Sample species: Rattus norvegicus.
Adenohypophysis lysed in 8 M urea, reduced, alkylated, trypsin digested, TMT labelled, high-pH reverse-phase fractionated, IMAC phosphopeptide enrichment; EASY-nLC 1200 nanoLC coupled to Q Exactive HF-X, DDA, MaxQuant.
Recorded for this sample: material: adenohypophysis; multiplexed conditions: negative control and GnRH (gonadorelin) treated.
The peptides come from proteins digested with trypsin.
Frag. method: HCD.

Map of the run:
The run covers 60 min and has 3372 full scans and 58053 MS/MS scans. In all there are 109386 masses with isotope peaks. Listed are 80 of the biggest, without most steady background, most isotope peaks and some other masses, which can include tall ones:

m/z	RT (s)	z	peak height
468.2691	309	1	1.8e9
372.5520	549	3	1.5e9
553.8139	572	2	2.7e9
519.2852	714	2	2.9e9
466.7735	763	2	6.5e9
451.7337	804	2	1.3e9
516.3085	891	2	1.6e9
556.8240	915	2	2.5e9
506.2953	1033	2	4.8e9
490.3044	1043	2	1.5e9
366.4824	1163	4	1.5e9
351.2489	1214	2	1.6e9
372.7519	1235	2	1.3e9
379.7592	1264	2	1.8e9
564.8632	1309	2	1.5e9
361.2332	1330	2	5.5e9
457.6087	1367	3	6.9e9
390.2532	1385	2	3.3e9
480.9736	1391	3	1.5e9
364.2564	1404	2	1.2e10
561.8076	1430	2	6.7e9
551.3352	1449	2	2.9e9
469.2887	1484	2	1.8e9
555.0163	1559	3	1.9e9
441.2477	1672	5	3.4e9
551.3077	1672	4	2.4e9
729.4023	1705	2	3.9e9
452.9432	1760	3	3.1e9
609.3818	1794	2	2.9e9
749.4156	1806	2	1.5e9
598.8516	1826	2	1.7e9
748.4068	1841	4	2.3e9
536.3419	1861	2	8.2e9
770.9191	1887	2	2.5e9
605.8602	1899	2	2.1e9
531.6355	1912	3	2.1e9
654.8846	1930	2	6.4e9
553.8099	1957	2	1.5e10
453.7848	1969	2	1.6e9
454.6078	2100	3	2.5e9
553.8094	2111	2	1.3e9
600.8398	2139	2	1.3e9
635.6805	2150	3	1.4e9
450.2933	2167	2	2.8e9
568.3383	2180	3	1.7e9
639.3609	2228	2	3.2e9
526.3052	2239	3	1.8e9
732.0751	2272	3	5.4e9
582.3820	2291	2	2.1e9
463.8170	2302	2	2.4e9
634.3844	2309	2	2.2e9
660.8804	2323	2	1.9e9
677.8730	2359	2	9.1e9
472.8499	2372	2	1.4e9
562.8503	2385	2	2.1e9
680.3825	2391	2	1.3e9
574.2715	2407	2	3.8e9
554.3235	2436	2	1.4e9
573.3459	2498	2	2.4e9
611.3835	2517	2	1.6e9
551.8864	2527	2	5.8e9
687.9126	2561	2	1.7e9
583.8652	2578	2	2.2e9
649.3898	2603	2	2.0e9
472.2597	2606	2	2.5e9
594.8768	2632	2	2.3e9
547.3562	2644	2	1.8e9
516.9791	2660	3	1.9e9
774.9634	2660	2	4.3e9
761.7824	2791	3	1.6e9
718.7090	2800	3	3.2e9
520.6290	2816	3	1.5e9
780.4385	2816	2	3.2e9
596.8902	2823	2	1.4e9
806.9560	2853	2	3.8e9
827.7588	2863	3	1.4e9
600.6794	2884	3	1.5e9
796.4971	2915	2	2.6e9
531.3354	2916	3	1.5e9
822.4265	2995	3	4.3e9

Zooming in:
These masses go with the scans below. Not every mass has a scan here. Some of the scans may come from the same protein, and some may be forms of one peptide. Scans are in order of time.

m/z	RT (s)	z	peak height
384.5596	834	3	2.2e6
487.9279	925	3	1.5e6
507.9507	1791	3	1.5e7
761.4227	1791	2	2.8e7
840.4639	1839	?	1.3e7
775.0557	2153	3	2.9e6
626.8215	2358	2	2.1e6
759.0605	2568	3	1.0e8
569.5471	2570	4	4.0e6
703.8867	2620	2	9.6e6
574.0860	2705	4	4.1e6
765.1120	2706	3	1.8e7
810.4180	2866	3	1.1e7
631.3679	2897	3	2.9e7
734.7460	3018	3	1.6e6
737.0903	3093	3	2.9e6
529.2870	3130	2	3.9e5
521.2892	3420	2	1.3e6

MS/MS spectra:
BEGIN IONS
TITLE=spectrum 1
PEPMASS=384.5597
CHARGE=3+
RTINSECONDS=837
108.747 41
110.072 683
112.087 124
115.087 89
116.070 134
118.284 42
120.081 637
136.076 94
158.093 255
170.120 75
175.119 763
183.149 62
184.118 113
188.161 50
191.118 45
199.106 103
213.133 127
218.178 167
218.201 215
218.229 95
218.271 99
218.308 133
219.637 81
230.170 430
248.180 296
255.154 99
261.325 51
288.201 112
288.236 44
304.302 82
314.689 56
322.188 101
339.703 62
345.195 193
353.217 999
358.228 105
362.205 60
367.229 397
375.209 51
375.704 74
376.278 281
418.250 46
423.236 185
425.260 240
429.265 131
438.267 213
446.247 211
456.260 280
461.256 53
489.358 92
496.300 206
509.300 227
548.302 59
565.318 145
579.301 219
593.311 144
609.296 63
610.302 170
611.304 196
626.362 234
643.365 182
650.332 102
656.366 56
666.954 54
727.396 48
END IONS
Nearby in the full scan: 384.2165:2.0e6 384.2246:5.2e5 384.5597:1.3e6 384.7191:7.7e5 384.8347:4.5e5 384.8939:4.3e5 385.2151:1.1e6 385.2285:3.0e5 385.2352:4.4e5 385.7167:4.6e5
Ranking: {"(tmt)-HAAFAHLR": "confident, 99%"}
Source protein: Hexosaminidase D (Hexd, F1LR76)
Assigned peaks: 175.119 (y1), 288.201 (y2), 425.260 (y3), 213.133 (y3²⁺), 496.300 (y4), 643.365 (y5), 322.188 (y5²⁺), 367.229 (b1), 184.118 (b1²⁺), 438.267 (b2), 219.637 (b2²⁺), 509.300 (b3), 255.154 (b3²⁺), 656.366 (b4), 727.396 (b5), 158.093 (y1-NH3), 110.072 (H immonium), 112.087 (R-NH3 immonium), 120.081 (F immonium), 230.170 (cleaved tag)

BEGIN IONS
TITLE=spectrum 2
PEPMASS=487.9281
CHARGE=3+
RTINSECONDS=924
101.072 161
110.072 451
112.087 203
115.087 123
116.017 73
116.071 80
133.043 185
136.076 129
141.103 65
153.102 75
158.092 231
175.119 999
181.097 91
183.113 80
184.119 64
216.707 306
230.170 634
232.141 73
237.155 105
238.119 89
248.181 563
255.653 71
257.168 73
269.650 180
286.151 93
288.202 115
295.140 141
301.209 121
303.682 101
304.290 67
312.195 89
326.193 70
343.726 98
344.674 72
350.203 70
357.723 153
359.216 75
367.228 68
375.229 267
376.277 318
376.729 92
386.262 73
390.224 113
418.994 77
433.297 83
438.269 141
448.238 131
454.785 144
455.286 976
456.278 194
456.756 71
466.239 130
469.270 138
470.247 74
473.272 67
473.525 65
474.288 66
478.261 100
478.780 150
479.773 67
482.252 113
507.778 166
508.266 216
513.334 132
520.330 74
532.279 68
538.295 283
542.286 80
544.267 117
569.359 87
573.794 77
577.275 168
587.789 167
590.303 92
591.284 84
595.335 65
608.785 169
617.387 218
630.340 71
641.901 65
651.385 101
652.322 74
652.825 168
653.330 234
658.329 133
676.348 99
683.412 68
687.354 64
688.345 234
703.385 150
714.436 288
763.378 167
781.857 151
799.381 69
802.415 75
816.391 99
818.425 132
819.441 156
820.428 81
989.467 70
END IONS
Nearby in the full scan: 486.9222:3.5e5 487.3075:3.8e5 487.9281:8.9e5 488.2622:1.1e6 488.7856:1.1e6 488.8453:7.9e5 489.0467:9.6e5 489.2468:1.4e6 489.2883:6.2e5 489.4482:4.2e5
Ranking: {"(tmt)-SRPESVEC(cam)IR": "confident, 99%"}
Source protein: Extracellular calcium-sensing receptor (Casr, P48442)
Assigned peaks: 175.119 (y1), 288.202 (y2), 448.238 (y3), 577.275 (y4), 676.348 (y5), 763.378 (y6), 989.467 (y8), 237.155 (b2²⁺), 350.203 (b4²⁺), 507.778 (b7²⁺), 587.789 (b8²⁺), 158.092 (y1-NH3), 658.329 (y5-H2O), 455.286 (b2-H2O), 456.278 (b2-NH3), 482.252 (precursor-NH3³⁺), 112.087 (R-NH3 immonium), 133.043 (C(cam) immonium), 230.170 (cleaved tag)

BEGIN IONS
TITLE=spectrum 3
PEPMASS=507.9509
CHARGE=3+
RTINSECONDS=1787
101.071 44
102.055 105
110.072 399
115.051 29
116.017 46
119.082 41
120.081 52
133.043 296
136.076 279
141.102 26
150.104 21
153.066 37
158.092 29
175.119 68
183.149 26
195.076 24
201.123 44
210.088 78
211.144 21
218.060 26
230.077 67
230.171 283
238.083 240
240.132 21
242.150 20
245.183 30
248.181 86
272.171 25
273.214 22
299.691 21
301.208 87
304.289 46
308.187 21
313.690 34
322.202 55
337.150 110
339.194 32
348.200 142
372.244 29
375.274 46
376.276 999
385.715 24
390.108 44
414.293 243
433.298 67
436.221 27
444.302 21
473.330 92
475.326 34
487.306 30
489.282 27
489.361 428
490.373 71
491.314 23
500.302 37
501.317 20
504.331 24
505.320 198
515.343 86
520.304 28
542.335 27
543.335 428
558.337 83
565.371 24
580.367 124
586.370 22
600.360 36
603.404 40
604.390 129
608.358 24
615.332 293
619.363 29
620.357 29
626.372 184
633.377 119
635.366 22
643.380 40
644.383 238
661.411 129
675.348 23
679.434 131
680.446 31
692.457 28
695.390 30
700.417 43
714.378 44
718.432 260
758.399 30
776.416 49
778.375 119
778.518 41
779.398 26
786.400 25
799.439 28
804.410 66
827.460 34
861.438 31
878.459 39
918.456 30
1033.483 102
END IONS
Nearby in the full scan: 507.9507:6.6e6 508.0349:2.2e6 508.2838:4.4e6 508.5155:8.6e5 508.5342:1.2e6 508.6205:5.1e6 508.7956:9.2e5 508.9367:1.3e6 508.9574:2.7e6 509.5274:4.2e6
Ranking: {"(tmt)-ALETC(cam)GGDLK(tmt)": "confident, 99%"}
Source protein: Elongation factor Ts, mitochondrial (Tsfm, Q9QYU2)
Assigned peaks: 376.276 (y1), 489.361 (y2), 245.183 (y2²⁺), 604.390 (y3), 661.411 (y4), 718.432 (y5), 878.459 (y6), 301.208 (b1), 414.293 (b2), 543.335 (b3), 644.383 (b4), 804.410 (b5), 861.438 (b6), 918.456 (b7), 1033.483 (b8), 586.370 (y3-H2O), 322.202 (y4-H2O²⁺), 700.417 (y5-H2O), 626.372 (b4-H2O), 786.400 (b5-H2O), 273.214 (a1), 515.343 (a3), 776.416 (a5), 115.051 (internal GG), 218.060 (internal C(cam)G), 230.077 (internal GGD), 390.108 (internal C(cam)GGD), 102.055 (E immonium), 133.043 (C(cam) immonium), 230.171 (cleaved tag)

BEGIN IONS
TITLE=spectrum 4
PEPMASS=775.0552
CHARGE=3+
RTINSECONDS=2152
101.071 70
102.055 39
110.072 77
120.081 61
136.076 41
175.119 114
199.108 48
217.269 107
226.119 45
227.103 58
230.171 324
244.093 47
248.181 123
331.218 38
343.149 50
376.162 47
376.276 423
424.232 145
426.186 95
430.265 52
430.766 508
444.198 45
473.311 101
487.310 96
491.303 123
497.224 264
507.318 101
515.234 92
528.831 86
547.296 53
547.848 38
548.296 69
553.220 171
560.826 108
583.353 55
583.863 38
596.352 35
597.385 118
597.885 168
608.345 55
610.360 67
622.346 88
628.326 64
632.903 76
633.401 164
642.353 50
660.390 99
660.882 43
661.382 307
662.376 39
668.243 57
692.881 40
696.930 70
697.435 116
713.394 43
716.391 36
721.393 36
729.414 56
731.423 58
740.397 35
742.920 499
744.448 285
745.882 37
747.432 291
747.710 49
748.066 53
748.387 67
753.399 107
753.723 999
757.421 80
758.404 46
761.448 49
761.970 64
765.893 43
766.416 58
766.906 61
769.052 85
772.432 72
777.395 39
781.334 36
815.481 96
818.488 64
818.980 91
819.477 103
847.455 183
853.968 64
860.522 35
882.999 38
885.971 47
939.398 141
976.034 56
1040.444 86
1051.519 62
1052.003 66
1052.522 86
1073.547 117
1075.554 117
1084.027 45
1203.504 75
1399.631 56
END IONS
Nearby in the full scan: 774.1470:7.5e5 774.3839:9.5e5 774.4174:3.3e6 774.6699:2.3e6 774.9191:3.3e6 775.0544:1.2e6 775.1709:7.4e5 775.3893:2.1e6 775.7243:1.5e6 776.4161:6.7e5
Ranking: {"(tmt)-K(tmt)GTDIM(ox)YTGTLDC(cam)W(diox)R": "fairly confident, 90%"}
Source protein: ADP/ATP translocase 2 (Slc25a5, Q09073)
Assigned peaks: 175.119 (y1), 553.220 (y3), 668.243 (y4), 781.334 (y5), 939.398 (y7), 1040.444 (y8), 1203.504 (y9), 860.522 (b4), 430.766 (b4²⁺), 487.310 (b5²⁺), 560.826 (b6²⁺), 642.353 (b7²⁺), 692.881 (b8²⁺), 721.393 (b9²⁺), 885.971 (b12²⁺), 376.162 (y2-NH3), 1399.631 (y11-CH4SO), 753.723 (precursor-CH4SO³⁺), 769.052 (precursor-H2O³⁺), 136.076 (Y immonium), 230.171 (cleaved tag)

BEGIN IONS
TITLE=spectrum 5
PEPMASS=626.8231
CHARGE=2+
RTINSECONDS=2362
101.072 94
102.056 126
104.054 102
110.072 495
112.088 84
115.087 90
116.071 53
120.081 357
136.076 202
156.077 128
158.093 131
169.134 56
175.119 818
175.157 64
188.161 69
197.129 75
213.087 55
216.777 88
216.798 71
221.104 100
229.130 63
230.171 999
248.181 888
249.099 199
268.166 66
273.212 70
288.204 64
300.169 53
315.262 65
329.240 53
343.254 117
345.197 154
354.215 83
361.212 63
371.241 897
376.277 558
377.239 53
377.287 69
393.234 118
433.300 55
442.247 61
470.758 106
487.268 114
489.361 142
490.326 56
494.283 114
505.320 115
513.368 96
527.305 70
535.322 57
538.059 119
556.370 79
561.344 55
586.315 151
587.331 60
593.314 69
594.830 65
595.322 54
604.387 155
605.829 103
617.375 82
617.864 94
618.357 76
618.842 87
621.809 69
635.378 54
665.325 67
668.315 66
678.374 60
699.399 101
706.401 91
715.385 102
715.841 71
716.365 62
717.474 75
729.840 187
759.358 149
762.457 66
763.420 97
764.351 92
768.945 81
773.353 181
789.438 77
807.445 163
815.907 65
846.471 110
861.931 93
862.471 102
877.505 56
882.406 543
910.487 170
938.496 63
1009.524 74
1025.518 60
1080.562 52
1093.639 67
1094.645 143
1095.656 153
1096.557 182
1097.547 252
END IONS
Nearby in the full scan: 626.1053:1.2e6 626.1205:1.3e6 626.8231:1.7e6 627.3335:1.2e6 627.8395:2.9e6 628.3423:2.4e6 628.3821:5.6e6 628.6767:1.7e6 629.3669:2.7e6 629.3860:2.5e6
Ranking: {"(tmt)-MC(cam)FVDPVR": "fairly confident, 90%"}
Source protein: Zinc finger FYVE domain-containing protein 21 (Zfyve21, D3ZVP7)
Assigned peaks: 175.119 (y1), 371.241 (y3), 361.212 (b1), 668.315 (b3), 882.406 (b5), 158.093 (y1-NH3), 354.215 (y3-NH3), 715.385 (y6-NH3), 104.054 (M immonium), 112.088 (R-NH3 immonium), 120.081 (F immonium), 230.171 (cleaved tag)

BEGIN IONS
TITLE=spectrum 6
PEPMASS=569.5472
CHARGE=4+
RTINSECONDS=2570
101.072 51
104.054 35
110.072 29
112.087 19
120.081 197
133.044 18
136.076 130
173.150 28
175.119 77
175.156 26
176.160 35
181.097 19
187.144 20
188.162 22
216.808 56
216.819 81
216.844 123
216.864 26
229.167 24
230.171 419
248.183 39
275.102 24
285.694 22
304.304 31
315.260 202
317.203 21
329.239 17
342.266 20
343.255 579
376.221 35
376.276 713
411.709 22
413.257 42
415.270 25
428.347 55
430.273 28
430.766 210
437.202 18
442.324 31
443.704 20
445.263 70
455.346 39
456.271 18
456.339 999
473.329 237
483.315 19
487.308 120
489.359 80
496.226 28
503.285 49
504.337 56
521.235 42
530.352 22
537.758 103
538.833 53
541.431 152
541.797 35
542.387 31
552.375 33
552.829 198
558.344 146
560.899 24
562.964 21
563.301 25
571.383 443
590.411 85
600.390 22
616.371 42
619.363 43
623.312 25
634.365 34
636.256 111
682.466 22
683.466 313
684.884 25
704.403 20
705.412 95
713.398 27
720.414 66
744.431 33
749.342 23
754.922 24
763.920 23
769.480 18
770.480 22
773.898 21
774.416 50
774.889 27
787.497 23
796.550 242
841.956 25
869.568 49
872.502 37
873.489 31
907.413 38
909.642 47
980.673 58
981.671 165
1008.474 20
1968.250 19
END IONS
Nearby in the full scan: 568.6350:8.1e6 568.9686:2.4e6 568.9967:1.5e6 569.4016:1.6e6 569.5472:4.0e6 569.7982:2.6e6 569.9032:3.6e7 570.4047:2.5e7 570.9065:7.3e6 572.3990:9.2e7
Compared with scan 4, the neutral mass is about 47.98 Da lighter. The peaks in common include scan 4's b4²⁺, b5²⁺ and y1.
Ranking: {"(tmt)-K(tmt)GTDIMYTGTLDC(cam)WR": "fairly confident, 90%"}
Source protein: ADP/ATP translocase 2 (Slc25a5, Q09073)
Assigned peaks: 175.119 (y1), 521.235 (y3), 636.256 (y4), 749.342 (y5), 907.413 (y7), 430.766 (b4²⁺), 487.308 (b5²⁺), 552.829 (b6²⁺), 634.365 (b7²⁺), 684.884 (b8²⁺), 713.398 (b9²⁺), 763.920 (b10²⁺), 754.922 (b10-H2O²⁺), 104.054 (M immonium), 112.087 (R-NH3 immonium), 133.044 (C(cam) immonium), 136.076 (Y immonium), 230.171 (cleaved tag)

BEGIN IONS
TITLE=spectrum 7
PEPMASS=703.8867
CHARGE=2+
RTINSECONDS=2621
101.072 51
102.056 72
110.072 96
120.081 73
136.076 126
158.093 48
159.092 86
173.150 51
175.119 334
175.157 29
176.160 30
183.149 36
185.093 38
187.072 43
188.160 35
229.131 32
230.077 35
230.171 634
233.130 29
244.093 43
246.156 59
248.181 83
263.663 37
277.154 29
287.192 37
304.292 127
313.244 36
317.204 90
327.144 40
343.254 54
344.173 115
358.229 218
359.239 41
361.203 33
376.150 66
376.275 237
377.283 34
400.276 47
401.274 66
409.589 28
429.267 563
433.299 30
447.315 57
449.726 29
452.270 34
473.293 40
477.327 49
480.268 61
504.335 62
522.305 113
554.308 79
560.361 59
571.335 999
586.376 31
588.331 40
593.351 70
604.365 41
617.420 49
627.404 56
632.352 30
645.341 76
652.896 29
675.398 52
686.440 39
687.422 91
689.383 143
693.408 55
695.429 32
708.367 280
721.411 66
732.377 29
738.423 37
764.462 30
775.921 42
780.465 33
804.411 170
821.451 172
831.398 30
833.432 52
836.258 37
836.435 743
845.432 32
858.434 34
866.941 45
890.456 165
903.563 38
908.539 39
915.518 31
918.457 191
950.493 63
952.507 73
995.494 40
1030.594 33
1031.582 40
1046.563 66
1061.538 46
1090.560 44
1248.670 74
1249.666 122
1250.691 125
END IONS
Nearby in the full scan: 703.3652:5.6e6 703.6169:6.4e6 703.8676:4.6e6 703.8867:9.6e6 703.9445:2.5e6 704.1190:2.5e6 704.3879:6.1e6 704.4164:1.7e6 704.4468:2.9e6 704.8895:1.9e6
Ranking: {"(tmt)-SYLQDPIWR": "confident, 99%"}
Source protein: a variant or close relative of Cytoplasmic FMR1-interacting protein (Cyfip1, A0ABK0LKV3)
Assigned peaks: 175.119 (y1), 361.203 (y2), 571.335 (y4), 1090.560 (y8), 317.204 (b1), 480.268 (b2), 593.351 (b3), 721.411 (b4), 836.435 (b5), 1046.563 (b7), 158.093 (y1-NH3), 344.173 (y2-NH3), 554.308 (y4-NH3), 452.270 (a2), 101.072 (Q immonium), 136.076 (Y immonium), 159.092 (W immonium), 230.171 (cleaved tag)
Probably mixed in: (tmt)-QAPYDNLNDK(tmt)DQELGEYLAR, charge 4, m/z 703.37; its peaks: 246.156 (y2), 359.239 (y3), 429.267 (b2), 522.305 (y4), 689.383 (b4), 708.367 (y6), 804.411 (b5), 821.451 (y7), 918.457 (b6), 950.493 (y8)

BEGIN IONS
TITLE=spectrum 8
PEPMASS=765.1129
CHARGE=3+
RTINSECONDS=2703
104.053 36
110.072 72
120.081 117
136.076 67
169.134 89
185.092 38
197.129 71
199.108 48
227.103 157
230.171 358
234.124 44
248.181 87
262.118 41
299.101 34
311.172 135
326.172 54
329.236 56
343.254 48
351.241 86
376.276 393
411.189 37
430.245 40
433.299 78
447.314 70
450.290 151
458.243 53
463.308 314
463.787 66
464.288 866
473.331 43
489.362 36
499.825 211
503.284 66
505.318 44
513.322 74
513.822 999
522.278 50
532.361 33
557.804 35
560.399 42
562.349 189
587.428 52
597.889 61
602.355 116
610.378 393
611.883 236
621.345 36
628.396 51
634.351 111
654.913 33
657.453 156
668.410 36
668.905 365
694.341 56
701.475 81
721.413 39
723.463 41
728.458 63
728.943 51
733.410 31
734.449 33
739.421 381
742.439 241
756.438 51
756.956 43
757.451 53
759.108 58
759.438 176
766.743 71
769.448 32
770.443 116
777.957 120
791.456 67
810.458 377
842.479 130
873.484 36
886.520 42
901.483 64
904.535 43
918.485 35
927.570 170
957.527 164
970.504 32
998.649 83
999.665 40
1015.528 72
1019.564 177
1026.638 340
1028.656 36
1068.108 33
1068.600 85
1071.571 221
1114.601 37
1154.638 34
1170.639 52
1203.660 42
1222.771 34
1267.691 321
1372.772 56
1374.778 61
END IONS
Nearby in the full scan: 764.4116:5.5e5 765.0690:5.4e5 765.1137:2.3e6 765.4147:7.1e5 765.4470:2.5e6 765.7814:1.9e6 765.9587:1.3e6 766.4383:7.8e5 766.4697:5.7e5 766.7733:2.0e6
Ranking: {"(tmt)-K(tmt)NPEVPVNFAEFSK(tmt)": "confident, 99%"}
Source protein: High mobility group box 3 like 1 (Hmgb3, A0A0G2JVF5)
Assigned peaks: 376.276 (y1), 463.308 (y2), 610.378 (y3), 739.421 (y4), 810.458 (y5), 957.527 (y6), 1071.571 (y7), 1170.639 (y8), 1267.691 (y9), 634.351 (y9²⁺), 587.428 (b1), 701.475 (b2), 351.241 (b2²⁺), 927.570 (b4), 464.288 (b4²⁺), 1026.638 (b5), 513.822 (b5²⁺), 562.349 (b6²⁺), 611.883 (b7²⁺), 668.905 (b8²⁺), 742.439 (b9²⁺), 777.957 (b10²⁺), 842.479 (b11²⁺), 721.413 (y4-H2O), 769.448 (b10-NH3²⁺), 998.649 (a5), 759.108 (precursor-H2O³⁺), 759.438 (precursor-NH3³⁺), 169.134 (internal VP-CO), 197.129 (internal VP), 199.108 (internal PE-CO), 227.103 (internal PE), 234.124 (internal NF-CO), 262.118 (internal NF), 311.172 (internal PVN), 326.172 (internal PEV), 458.243 (internal PVNF), 120.081 (F immonium), 230.171 (cleaved tag)

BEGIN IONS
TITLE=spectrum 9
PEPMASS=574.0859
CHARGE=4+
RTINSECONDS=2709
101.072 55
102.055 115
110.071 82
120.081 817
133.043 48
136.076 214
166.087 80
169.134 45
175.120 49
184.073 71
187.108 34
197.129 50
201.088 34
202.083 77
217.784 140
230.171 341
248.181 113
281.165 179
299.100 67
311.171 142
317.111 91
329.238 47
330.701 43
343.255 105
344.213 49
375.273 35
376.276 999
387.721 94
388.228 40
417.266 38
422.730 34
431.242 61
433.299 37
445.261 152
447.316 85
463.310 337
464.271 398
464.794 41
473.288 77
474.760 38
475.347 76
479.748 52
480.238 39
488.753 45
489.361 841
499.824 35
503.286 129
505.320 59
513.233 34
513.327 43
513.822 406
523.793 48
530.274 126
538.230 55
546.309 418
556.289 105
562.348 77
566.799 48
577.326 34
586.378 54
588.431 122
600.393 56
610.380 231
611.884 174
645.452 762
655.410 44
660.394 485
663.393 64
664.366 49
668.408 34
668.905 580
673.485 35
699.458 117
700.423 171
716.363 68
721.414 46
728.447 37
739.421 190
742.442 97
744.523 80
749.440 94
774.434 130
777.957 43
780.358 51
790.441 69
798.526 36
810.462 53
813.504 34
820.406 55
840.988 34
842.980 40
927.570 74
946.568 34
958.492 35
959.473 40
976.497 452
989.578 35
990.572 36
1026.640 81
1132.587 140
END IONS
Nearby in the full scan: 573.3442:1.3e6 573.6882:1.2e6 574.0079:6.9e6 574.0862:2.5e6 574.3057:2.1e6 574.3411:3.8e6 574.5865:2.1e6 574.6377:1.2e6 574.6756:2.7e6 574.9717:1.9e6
Same neutral mass as scan 8, at another charge and at about the same time. The peaks in common include that scan's b8²⁺, b9²⁺, b10²⁺, y1, y2, y3, y4 and y5.
Ranking: {"(tmt)-K(tmt)NPEVPVNFAEFSK(tmt)": "confident, 99%"}
Source protein: High mobility group box 3 like 1 (Hmgb3, A0A0G2JVF5)
Assigned peaks: 376.276 (y1), 463.310 (y2), 610.380 (y3), 739.421 (y4), 810.462 (y5), 798.526 (b3), 927.570 (b4), 1026.640 (b5), 513.822 (b5²⁺), 562.348 (b6²⁺), 611.884 (b7²⁺), 668.905 (b8²⁺), 742.442 (b9²⁺), 777.957 (b10²⁺), 721.414 (y4-H2O), 660.394 (b8-NH3²⁺), 673.485 (a2), 311.171 (internal PVN), 102.055 (E immonium), 120.081 (F immonium), 230.171 (cleaved tag)
Probably mixed in: (tmt)-SFPVNSDVGVLK(tmt), charge 3, m/z 574.01; its peaks: 464.271 (b2), 489.361 (y2), 588.431 (y3), 645.452 (y4), 744.523 (y5), 774.434 (b5), 976.497 (b7), 1132.587 (b9)

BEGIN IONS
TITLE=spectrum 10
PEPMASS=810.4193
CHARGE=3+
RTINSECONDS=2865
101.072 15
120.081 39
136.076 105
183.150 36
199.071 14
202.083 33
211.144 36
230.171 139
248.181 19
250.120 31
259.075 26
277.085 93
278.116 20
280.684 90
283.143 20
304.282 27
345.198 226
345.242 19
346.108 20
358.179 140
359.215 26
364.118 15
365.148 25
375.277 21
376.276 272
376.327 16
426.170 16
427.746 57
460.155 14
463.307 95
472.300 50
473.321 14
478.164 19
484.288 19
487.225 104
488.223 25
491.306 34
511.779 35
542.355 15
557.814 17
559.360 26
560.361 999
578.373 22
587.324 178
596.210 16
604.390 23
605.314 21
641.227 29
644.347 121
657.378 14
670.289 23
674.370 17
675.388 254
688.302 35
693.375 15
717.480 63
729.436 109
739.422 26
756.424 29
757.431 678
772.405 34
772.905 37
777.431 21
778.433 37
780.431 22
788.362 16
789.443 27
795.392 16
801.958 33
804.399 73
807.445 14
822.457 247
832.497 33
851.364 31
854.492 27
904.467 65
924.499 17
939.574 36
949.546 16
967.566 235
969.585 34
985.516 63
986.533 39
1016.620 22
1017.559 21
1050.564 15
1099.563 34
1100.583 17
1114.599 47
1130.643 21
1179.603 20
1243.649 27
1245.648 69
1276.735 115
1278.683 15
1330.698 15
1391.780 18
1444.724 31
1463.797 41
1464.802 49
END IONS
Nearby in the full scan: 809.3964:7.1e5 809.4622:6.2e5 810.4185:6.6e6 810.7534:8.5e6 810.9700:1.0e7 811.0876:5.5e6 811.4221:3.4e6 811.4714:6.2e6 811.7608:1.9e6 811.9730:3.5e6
Ranking: {"(tmt)-ELN(deam)GLPIM(ox)ESNYFDPSK(tmt)": "confident, 99%"}
Source protein: NADH dehydrogenase [ubiquinone] 1 beta subcomplex subunit 11, mitochondrial (Ndufb11, A6JZT7)
Assigned peaks: 376.276 (y1), 463.307 (y2), 560.361 (y3), 280.684 (y3²⁺), 675.388 (y4), 822.457 (y5), 985.516 (y6), 1099.563 (y7), 359.215 (b1), 472.300 (b2), 587.324 (b3), 644.347 (b4), 757.431 (b5), 854.492 (b6), 967.566 (b7), 1114.599 (b8), 1243.649 (b9), 1444.724 (b11), 542.355 (y3-H2O), 657.378 (y4-H2O), 739.422 (b5-H2O), 949.546 (b7-H2O), 729.436 (a5), 939.574 (a7), 183.150 (internal LP-CO), 202.083 (internal SN), 211.144 (internal LP), 250.120 (internal NY-CO), 259.075 (internal M(ox)E-H2O), 277.085 (internal M(ox)E), 278.116 (internal NY), 346.108 (internal M(ox)ES-H2O), 358.179 (internal PIM(ox)), 364.118 (internal M(ox)ES), 365.148 (internal SNY), 426.170 (internal YFD), 478.164 (internal M(ox)ESN), 487.225 (internal PIM(ox)E), 688.302 (internal PIM(ox)ESN), 120.081 (F immonium), 136.076 (Y immonium), 230.171 (cleaved tag)

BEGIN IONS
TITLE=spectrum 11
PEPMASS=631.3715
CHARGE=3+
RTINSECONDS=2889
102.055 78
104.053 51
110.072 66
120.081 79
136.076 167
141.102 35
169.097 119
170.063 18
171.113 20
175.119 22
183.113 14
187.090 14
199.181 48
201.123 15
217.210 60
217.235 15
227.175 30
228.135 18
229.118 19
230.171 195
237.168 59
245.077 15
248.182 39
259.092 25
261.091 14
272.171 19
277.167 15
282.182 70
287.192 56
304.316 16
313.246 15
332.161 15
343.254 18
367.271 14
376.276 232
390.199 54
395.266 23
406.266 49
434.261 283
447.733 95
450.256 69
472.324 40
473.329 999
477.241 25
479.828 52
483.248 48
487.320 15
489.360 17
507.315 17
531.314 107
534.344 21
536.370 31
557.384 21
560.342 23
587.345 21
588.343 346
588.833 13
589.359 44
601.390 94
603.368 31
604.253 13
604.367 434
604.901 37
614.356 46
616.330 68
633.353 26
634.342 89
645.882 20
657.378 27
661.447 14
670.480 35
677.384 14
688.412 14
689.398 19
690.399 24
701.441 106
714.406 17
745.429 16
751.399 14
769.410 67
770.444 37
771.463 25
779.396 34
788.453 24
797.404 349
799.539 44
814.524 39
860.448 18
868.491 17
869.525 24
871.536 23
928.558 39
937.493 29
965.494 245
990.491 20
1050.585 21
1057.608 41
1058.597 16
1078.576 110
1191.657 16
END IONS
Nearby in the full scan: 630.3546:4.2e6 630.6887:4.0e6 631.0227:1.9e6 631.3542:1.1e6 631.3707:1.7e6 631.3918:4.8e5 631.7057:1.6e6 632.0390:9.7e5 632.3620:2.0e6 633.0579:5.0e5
Ranking: {"(tmt)-GYPSYPALIIDPK(tmt)": "confident, 99%"}
Source protein: RCG56048 (Brpf1, A6IBQ0)
Assigned peaks: 376.276 (y1), 473.329 (y2), 237.168 (y2²⁺), 701.441 (y4), 814.524 (y5), 287.192 (b1), 450.256 (b2), 634.342 (b4), 797.404 (b5), 965.494 (b7), 1078.576 (b8), 1191.657 (b9), 616.330 (b4-H2O), 779.396 (b5-H2O), 769.410 (a5), 937.493 (a7), 1050.585 (a8), 141.102 (internal PA-CO), 169.097 (internal PA), 199.181 (internal LI-CO), 201.123 (internal ID-CO), 227.175 (internal LI), 229.118 (internal ID), 282.182 (internal PAL), 332.161 (internal YPA), 395.266 (internal PALI), 136.076 (Y immonium), 230.171 (cleaved tag)

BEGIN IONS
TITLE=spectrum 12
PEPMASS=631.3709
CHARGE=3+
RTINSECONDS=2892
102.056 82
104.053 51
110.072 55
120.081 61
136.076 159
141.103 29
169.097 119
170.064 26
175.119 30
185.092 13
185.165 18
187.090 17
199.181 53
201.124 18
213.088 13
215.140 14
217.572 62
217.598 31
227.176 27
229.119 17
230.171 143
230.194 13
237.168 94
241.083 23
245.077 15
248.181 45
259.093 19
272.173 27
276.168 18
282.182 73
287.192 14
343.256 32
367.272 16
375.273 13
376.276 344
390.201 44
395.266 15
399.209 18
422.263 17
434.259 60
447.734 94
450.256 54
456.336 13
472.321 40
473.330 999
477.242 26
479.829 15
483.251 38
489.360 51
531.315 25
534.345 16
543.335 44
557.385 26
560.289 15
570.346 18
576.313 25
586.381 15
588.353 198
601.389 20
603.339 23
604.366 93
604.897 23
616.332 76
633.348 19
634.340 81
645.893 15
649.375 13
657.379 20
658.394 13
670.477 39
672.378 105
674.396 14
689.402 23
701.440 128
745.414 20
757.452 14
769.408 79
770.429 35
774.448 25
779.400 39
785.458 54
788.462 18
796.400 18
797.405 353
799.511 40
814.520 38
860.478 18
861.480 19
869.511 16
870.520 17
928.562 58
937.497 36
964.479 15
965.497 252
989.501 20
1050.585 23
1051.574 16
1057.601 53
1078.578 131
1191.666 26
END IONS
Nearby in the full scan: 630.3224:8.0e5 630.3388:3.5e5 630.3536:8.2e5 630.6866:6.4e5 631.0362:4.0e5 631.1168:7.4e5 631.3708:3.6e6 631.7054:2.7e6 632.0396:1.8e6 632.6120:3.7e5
Same precursor as scan 11 and at about the same time. Shared peaks include scan 11's b7, b8, b9, y1, y2, y2²⁺, y4 and y5.
Ranking: {"(tmt)-GYPSYPALIIDPK(tmt)": "confident, 99%"}
Source protein: RCG56048 (Brpf1, A6IBQ0)
Assigned peaks: 376.276 (y1), 473.330 (y2), 237.168 (y2²⁺), 588.353 (y3), 701.440 (y4), 814.520 (y5), 287.192 (b1), 450.256 (b2), 634.340 (b4), 797.405 (b5), 965.497 (b7), 1078.578 (b8), 1191.666 (b9), 570.346 (y3-H2O), 616.332 (b4-H2O), 779.400 (b5-H2O), 422.263 (a2), 769.408 (a5), 937.497 (a7), 1050.585 (a8), 141.103 (internal PA-CO), 169.097 (internal PA), 185.092 (internal PS), 199.181 (internal LI-CO), 201.124 (internal ID-CO), 213.088 (internal DP), 227.176 (internal LI), 229.119 (internal ID), 282.182 (internal PAL), 395.266 (internal PALI), 136.076 (Y immonium), 230.171 (cleaved tag)

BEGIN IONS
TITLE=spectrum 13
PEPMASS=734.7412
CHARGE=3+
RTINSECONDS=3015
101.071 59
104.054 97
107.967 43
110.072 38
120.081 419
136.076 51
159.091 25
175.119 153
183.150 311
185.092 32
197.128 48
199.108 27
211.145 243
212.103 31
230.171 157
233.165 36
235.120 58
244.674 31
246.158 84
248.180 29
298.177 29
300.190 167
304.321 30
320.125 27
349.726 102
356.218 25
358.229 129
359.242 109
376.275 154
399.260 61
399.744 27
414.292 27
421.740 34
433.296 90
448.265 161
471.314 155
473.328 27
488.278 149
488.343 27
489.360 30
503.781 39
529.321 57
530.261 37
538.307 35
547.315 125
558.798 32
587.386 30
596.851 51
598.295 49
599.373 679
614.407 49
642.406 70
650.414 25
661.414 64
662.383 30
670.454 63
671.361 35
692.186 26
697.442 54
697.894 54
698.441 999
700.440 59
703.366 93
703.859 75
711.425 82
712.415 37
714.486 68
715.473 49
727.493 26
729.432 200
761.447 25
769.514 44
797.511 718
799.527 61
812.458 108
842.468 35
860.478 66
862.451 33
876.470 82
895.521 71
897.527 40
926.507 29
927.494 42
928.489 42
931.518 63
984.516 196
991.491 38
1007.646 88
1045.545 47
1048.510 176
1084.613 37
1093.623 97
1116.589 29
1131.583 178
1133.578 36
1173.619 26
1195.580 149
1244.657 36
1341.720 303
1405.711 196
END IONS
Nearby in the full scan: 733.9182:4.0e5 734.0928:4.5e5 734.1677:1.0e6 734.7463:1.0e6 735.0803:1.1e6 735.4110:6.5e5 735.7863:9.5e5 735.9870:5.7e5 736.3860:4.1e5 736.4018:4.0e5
Ranking: {"(tmt)-QLQVVPLFGDM(ox)QIELAR": "fairly confident, 90%"}
Source protein: Cytoplasmic FMR1-interacting protein (Cyfip1, A0ABK0LKV3)
Assigned peaks: 175.119 (y1), 246.158 (y2), 359.242 (y3), 488.278 (y4), 729.432 (y6), 876.470 (y7), 991.491 (y8), 1048.510 (y9), 1195.580 (y10), 598.295 (y10²⁺), 1405.711 (y12), 703.366 (y12²⁺), 358.229 (b1), 471.314 (b2), 599.373 (b3), 698.441 (b4), 797.511 (b5), 1007.646 (b7), 927.494 (y8-CH4SO), 984.516 (y9-CH4SO), 1131.583 (y10-CH4SO), 1341.720 (y12-CH4SO), 671.361 (y12-CH4SO²⁺), 769.514 (a5), 183.150 (internal PL-CO), 197.128 (internal VP), 211.145 (internal PL), 320.125 (internal FGD), 356.218 (internal IEL), 530.261 (internal PLFGD), 101.071 (Q immonium), 104.054 (M immonium), 120.081 (F immonium), 230.171 (cleaved tag)

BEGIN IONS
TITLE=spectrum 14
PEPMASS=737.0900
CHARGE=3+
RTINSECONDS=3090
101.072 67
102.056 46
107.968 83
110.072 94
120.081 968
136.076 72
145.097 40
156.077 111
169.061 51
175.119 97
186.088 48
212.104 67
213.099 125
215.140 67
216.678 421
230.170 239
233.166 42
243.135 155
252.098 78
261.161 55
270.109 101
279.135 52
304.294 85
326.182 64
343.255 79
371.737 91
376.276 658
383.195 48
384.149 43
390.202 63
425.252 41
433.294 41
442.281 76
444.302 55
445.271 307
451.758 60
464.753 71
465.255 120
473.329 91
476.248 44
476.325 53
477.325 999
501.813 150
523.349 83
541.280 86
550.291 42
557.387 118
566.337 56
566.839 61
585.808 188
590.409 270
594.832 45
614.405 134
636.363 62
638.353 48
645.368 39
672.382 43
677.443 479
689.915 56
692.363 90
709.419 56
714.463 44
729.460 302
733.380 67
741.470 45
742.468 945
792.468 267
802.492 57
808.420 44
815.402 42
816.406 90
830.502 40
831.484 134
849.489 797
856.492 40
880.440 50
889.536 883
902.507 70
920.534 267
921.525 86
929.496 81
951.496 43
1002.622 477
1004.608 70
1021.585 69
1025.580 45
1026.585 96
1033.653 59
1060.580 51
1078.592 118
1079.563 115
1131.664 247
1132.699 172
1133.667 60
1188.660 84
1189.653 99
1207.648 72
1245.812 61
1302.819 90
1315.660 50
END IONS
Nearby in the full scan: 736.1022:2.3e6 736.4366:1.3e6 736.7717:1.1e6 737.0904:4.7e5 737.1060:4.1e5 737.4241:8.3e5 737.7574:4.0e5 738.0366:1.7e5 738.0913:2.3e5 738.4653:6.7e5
Ranking: {"(tmt)-LTLGQFLEGTAGDSLTK(tmt)": "confident, 99%"}
Source protein: Ficolin-1 (Fcn1, Q9WTS8)
Assigned peaks: 376.276 (y1), 477.325 (y2), 590.409 (y3), 677.443 (y4), 792.468 (y5), 849.489 (y6), 425.252 (y6²⁺), 920.534 (y7), 1021.585 (y8), 1078.592 (y9), 1207.648 (y10), 343.255 (b1), 444.302 (b2), 557.387 (b3), 614.405 (b4), 742.468 (b5), 889.536 (b6), 1002.622 (b7), 1131.664 (b8), 831.484 (y6-H2O), 902.507 (y7-H2O), 451.758 (y7-H2O²⁺), 1060.580 (y9-H2O), 186.088 (internal GQ), 215.140 (internal TL), 233.166 (internal FL-CO), 243.135 (internal LE), 261.161 (internal FL), 390.202 (internal FLE), 101.072 (Q immonium), 102.056 (E immonium), 120.081 (F immonium), 230.170 (cleaved tag)

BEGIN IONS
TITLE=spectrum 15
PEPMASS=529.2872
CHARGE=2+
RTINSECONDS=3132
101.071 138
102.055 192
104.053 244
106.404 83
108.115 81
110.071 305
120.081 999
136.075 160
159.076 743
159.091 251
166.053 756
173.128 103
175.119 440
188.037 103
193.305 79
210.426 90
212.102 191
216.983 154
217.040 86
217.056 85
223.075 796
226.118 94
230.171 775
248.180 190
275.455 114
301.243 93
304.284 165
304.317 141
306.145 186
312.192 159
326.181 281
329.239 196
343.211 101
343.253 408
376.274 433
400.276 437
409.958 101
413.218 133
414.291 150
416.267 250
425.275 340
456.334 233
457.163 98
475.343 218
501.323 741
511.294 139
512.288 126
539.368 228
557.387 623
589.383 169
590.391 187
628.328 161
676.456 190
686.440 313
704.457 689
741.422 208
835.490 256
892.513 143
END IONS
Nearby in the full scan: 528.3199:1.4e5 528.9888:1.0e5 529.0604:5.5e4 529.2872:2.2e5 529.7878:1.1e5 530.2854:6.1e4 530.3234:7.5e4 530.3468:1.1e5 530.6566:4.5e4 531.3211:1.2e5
Ranking: {"(tmt)-LLTFMGM(ox)": "confident, 99%"}
Source protein: Eukaryotic translation initiation factor 3 subunit M (Eif3m, A6HNV6)
Assigned peaks: 166.053 (y1), 223.075 (y2), 343.253 (b1), 456.334 (b2), 557.387 (b3), 704.457 (b4), 835.490 (b5), 892.513 (b6), 102.055 (y1-CH4SO), 159.076 (y2-CH4SO), 539.368 (b3-H2O), 686.440 (b4-H2O), 676.456 (a4), 104.053 (M immonium), 120.081 (F immonium), 230.171 (cleaved tag)

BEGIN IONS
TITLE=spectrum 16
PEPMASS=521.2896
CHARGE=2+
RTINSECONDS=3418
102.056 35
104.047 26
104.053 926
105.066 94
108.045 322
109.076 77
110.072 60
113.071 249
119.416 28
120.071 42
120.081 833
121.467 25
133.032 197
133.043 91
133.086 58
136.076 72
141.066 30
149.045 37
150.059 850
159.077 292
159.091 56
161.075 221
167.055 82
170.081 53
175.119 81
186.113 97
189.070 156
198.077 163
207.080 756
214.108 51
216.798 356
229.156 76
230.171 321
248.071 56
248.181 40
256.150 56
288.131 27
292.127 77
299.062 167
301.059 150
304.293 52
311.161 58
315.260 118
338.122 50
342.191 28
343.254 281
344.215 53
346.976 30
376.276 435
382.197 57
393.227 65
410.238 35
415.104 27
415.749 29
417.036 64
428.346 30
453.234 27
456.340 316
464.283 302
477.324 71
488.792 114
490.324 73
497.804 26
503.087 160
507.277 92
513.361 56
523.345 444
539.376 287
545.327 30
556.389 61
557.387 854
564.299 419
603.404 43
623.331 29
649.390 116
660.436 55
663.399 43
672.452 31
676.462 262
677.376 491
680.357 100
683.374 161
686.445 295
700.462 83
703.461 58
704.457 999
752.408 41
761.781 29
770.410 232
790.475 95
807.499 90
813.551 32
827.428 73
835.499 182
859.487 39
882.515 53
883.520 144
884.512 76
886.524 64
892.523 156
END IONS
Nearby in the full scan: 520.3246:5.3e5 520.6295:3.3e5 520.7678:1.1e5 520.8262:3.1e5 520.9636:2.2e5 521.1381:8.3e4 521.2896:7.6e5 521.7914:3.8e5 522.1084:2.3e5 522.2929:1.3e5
Compared with scan 15, this peptide measures about 16.00 Da lighter. Recurring here: that scan's b1, b2, b3, b4, b5 and b6. Shifted by that mass: that scan's y1 to 150.059, y2 to 207.080.
Ranking: {"(tmt)-LLTFMGM": "confident, 98%"}
Source protein: Eukaryotic translation initiation factor 3 subunit M (Eif3m, A6HNV6)
Assigned peaks: 150.059 (y1), 207.080 (y2), 338.122 (y3), 343.254 (b1), 456.340 (b2), 557.387 (b3), 704.457 (b4), 835.499 (b5), 892.523 (b6), 189.070 (y2-H2O), 539.376 (b3-H2O), 686.445 (b4-H2O), 315.260 (a1), 428.346 (a2), 676.462 (a4), 807.499 (a5), 104.053 (M immonium), 120.081 (F immonium), 230.171 (cleaved tag)

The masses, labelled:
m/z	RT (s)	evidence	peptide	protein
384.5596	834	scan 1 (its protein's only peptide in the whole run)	(tmt)-HAAFAHLR	Hexd (rests on one peptide)
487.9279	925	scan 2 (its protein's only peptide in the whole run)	(tmt)-SRPESVEC(cam)IR	Casr (rests on one peptide)
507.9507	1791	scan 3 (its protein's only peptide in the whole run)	(tmt)-ALETC(cam)GGDLK(tmt)	Tsfm (rests on one peptide)
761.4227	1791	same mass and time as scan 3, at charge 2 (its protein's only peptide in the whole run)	(tmt)-ALETC(cam)GGDLK(tmt)	Tsfm (rests on one peptide)
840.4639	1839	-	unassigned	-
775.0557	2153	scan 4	(tmt)-K(tmt)GTDIM(ox)YTGTLDC(cam)W(diox)R	Slc25a5
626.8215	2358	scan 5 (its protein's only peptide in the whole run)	(tmt)-MC(cam)FVDPVR	Zfyve21 (rests on one peptide)
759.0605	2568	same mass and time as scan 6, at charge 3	(tmt)-K(tmt)GTDIMYTGTLDC(cam)WR	Slc25a5
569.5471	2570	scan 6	(tmt)-K(tmt)GTDIMYTGTLDC(cam)WR	Slc25a5
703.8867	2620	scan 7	(tmt)-SYLQDPIWR	a variant or close relative of Cyfip1
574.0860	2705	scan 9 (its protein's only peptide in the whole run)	(tmt)-K(tmt)NPEVPVNFAEFSK(tmt)	Hmgb3 (rests on one peptide)
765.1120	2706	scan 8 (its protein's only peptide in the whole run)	(tmt)-K(tmt)NPEVPVNFAEFSK(tmt)	Hmgb3 (rests on one peptide)
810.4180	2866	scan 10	(tmt)-ELN(deam)GLPIM(ox)ESNYFDPSK(tmt)	Ndufb11
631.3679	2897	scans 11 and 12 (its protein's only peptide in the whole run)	(tmt)-GYPSYPALIIDPK(tmt)	Brpf1 (rests on one peptide)
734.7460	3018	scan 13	(tmt)-QLQVVPLFGDM(ox)QIELAR	Cyfip1
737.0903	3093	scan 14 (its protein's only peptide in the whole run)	(tmt)-LTLGQFLEGTAGDSLTK(tmt)	Fcn1 (rests on one peptide)
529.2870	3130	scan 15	(tmt)-LLTFMGM(ox)	Eif3m
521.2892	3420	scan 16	(tmt)-LLTFMGM	Eif3m

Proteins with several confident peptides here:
- Scans 7 and 13: 2 peptides of Cytoplasmic FMR1-interacting protein (Cyfip1, A0ABK0LKV3) or of its close relatives.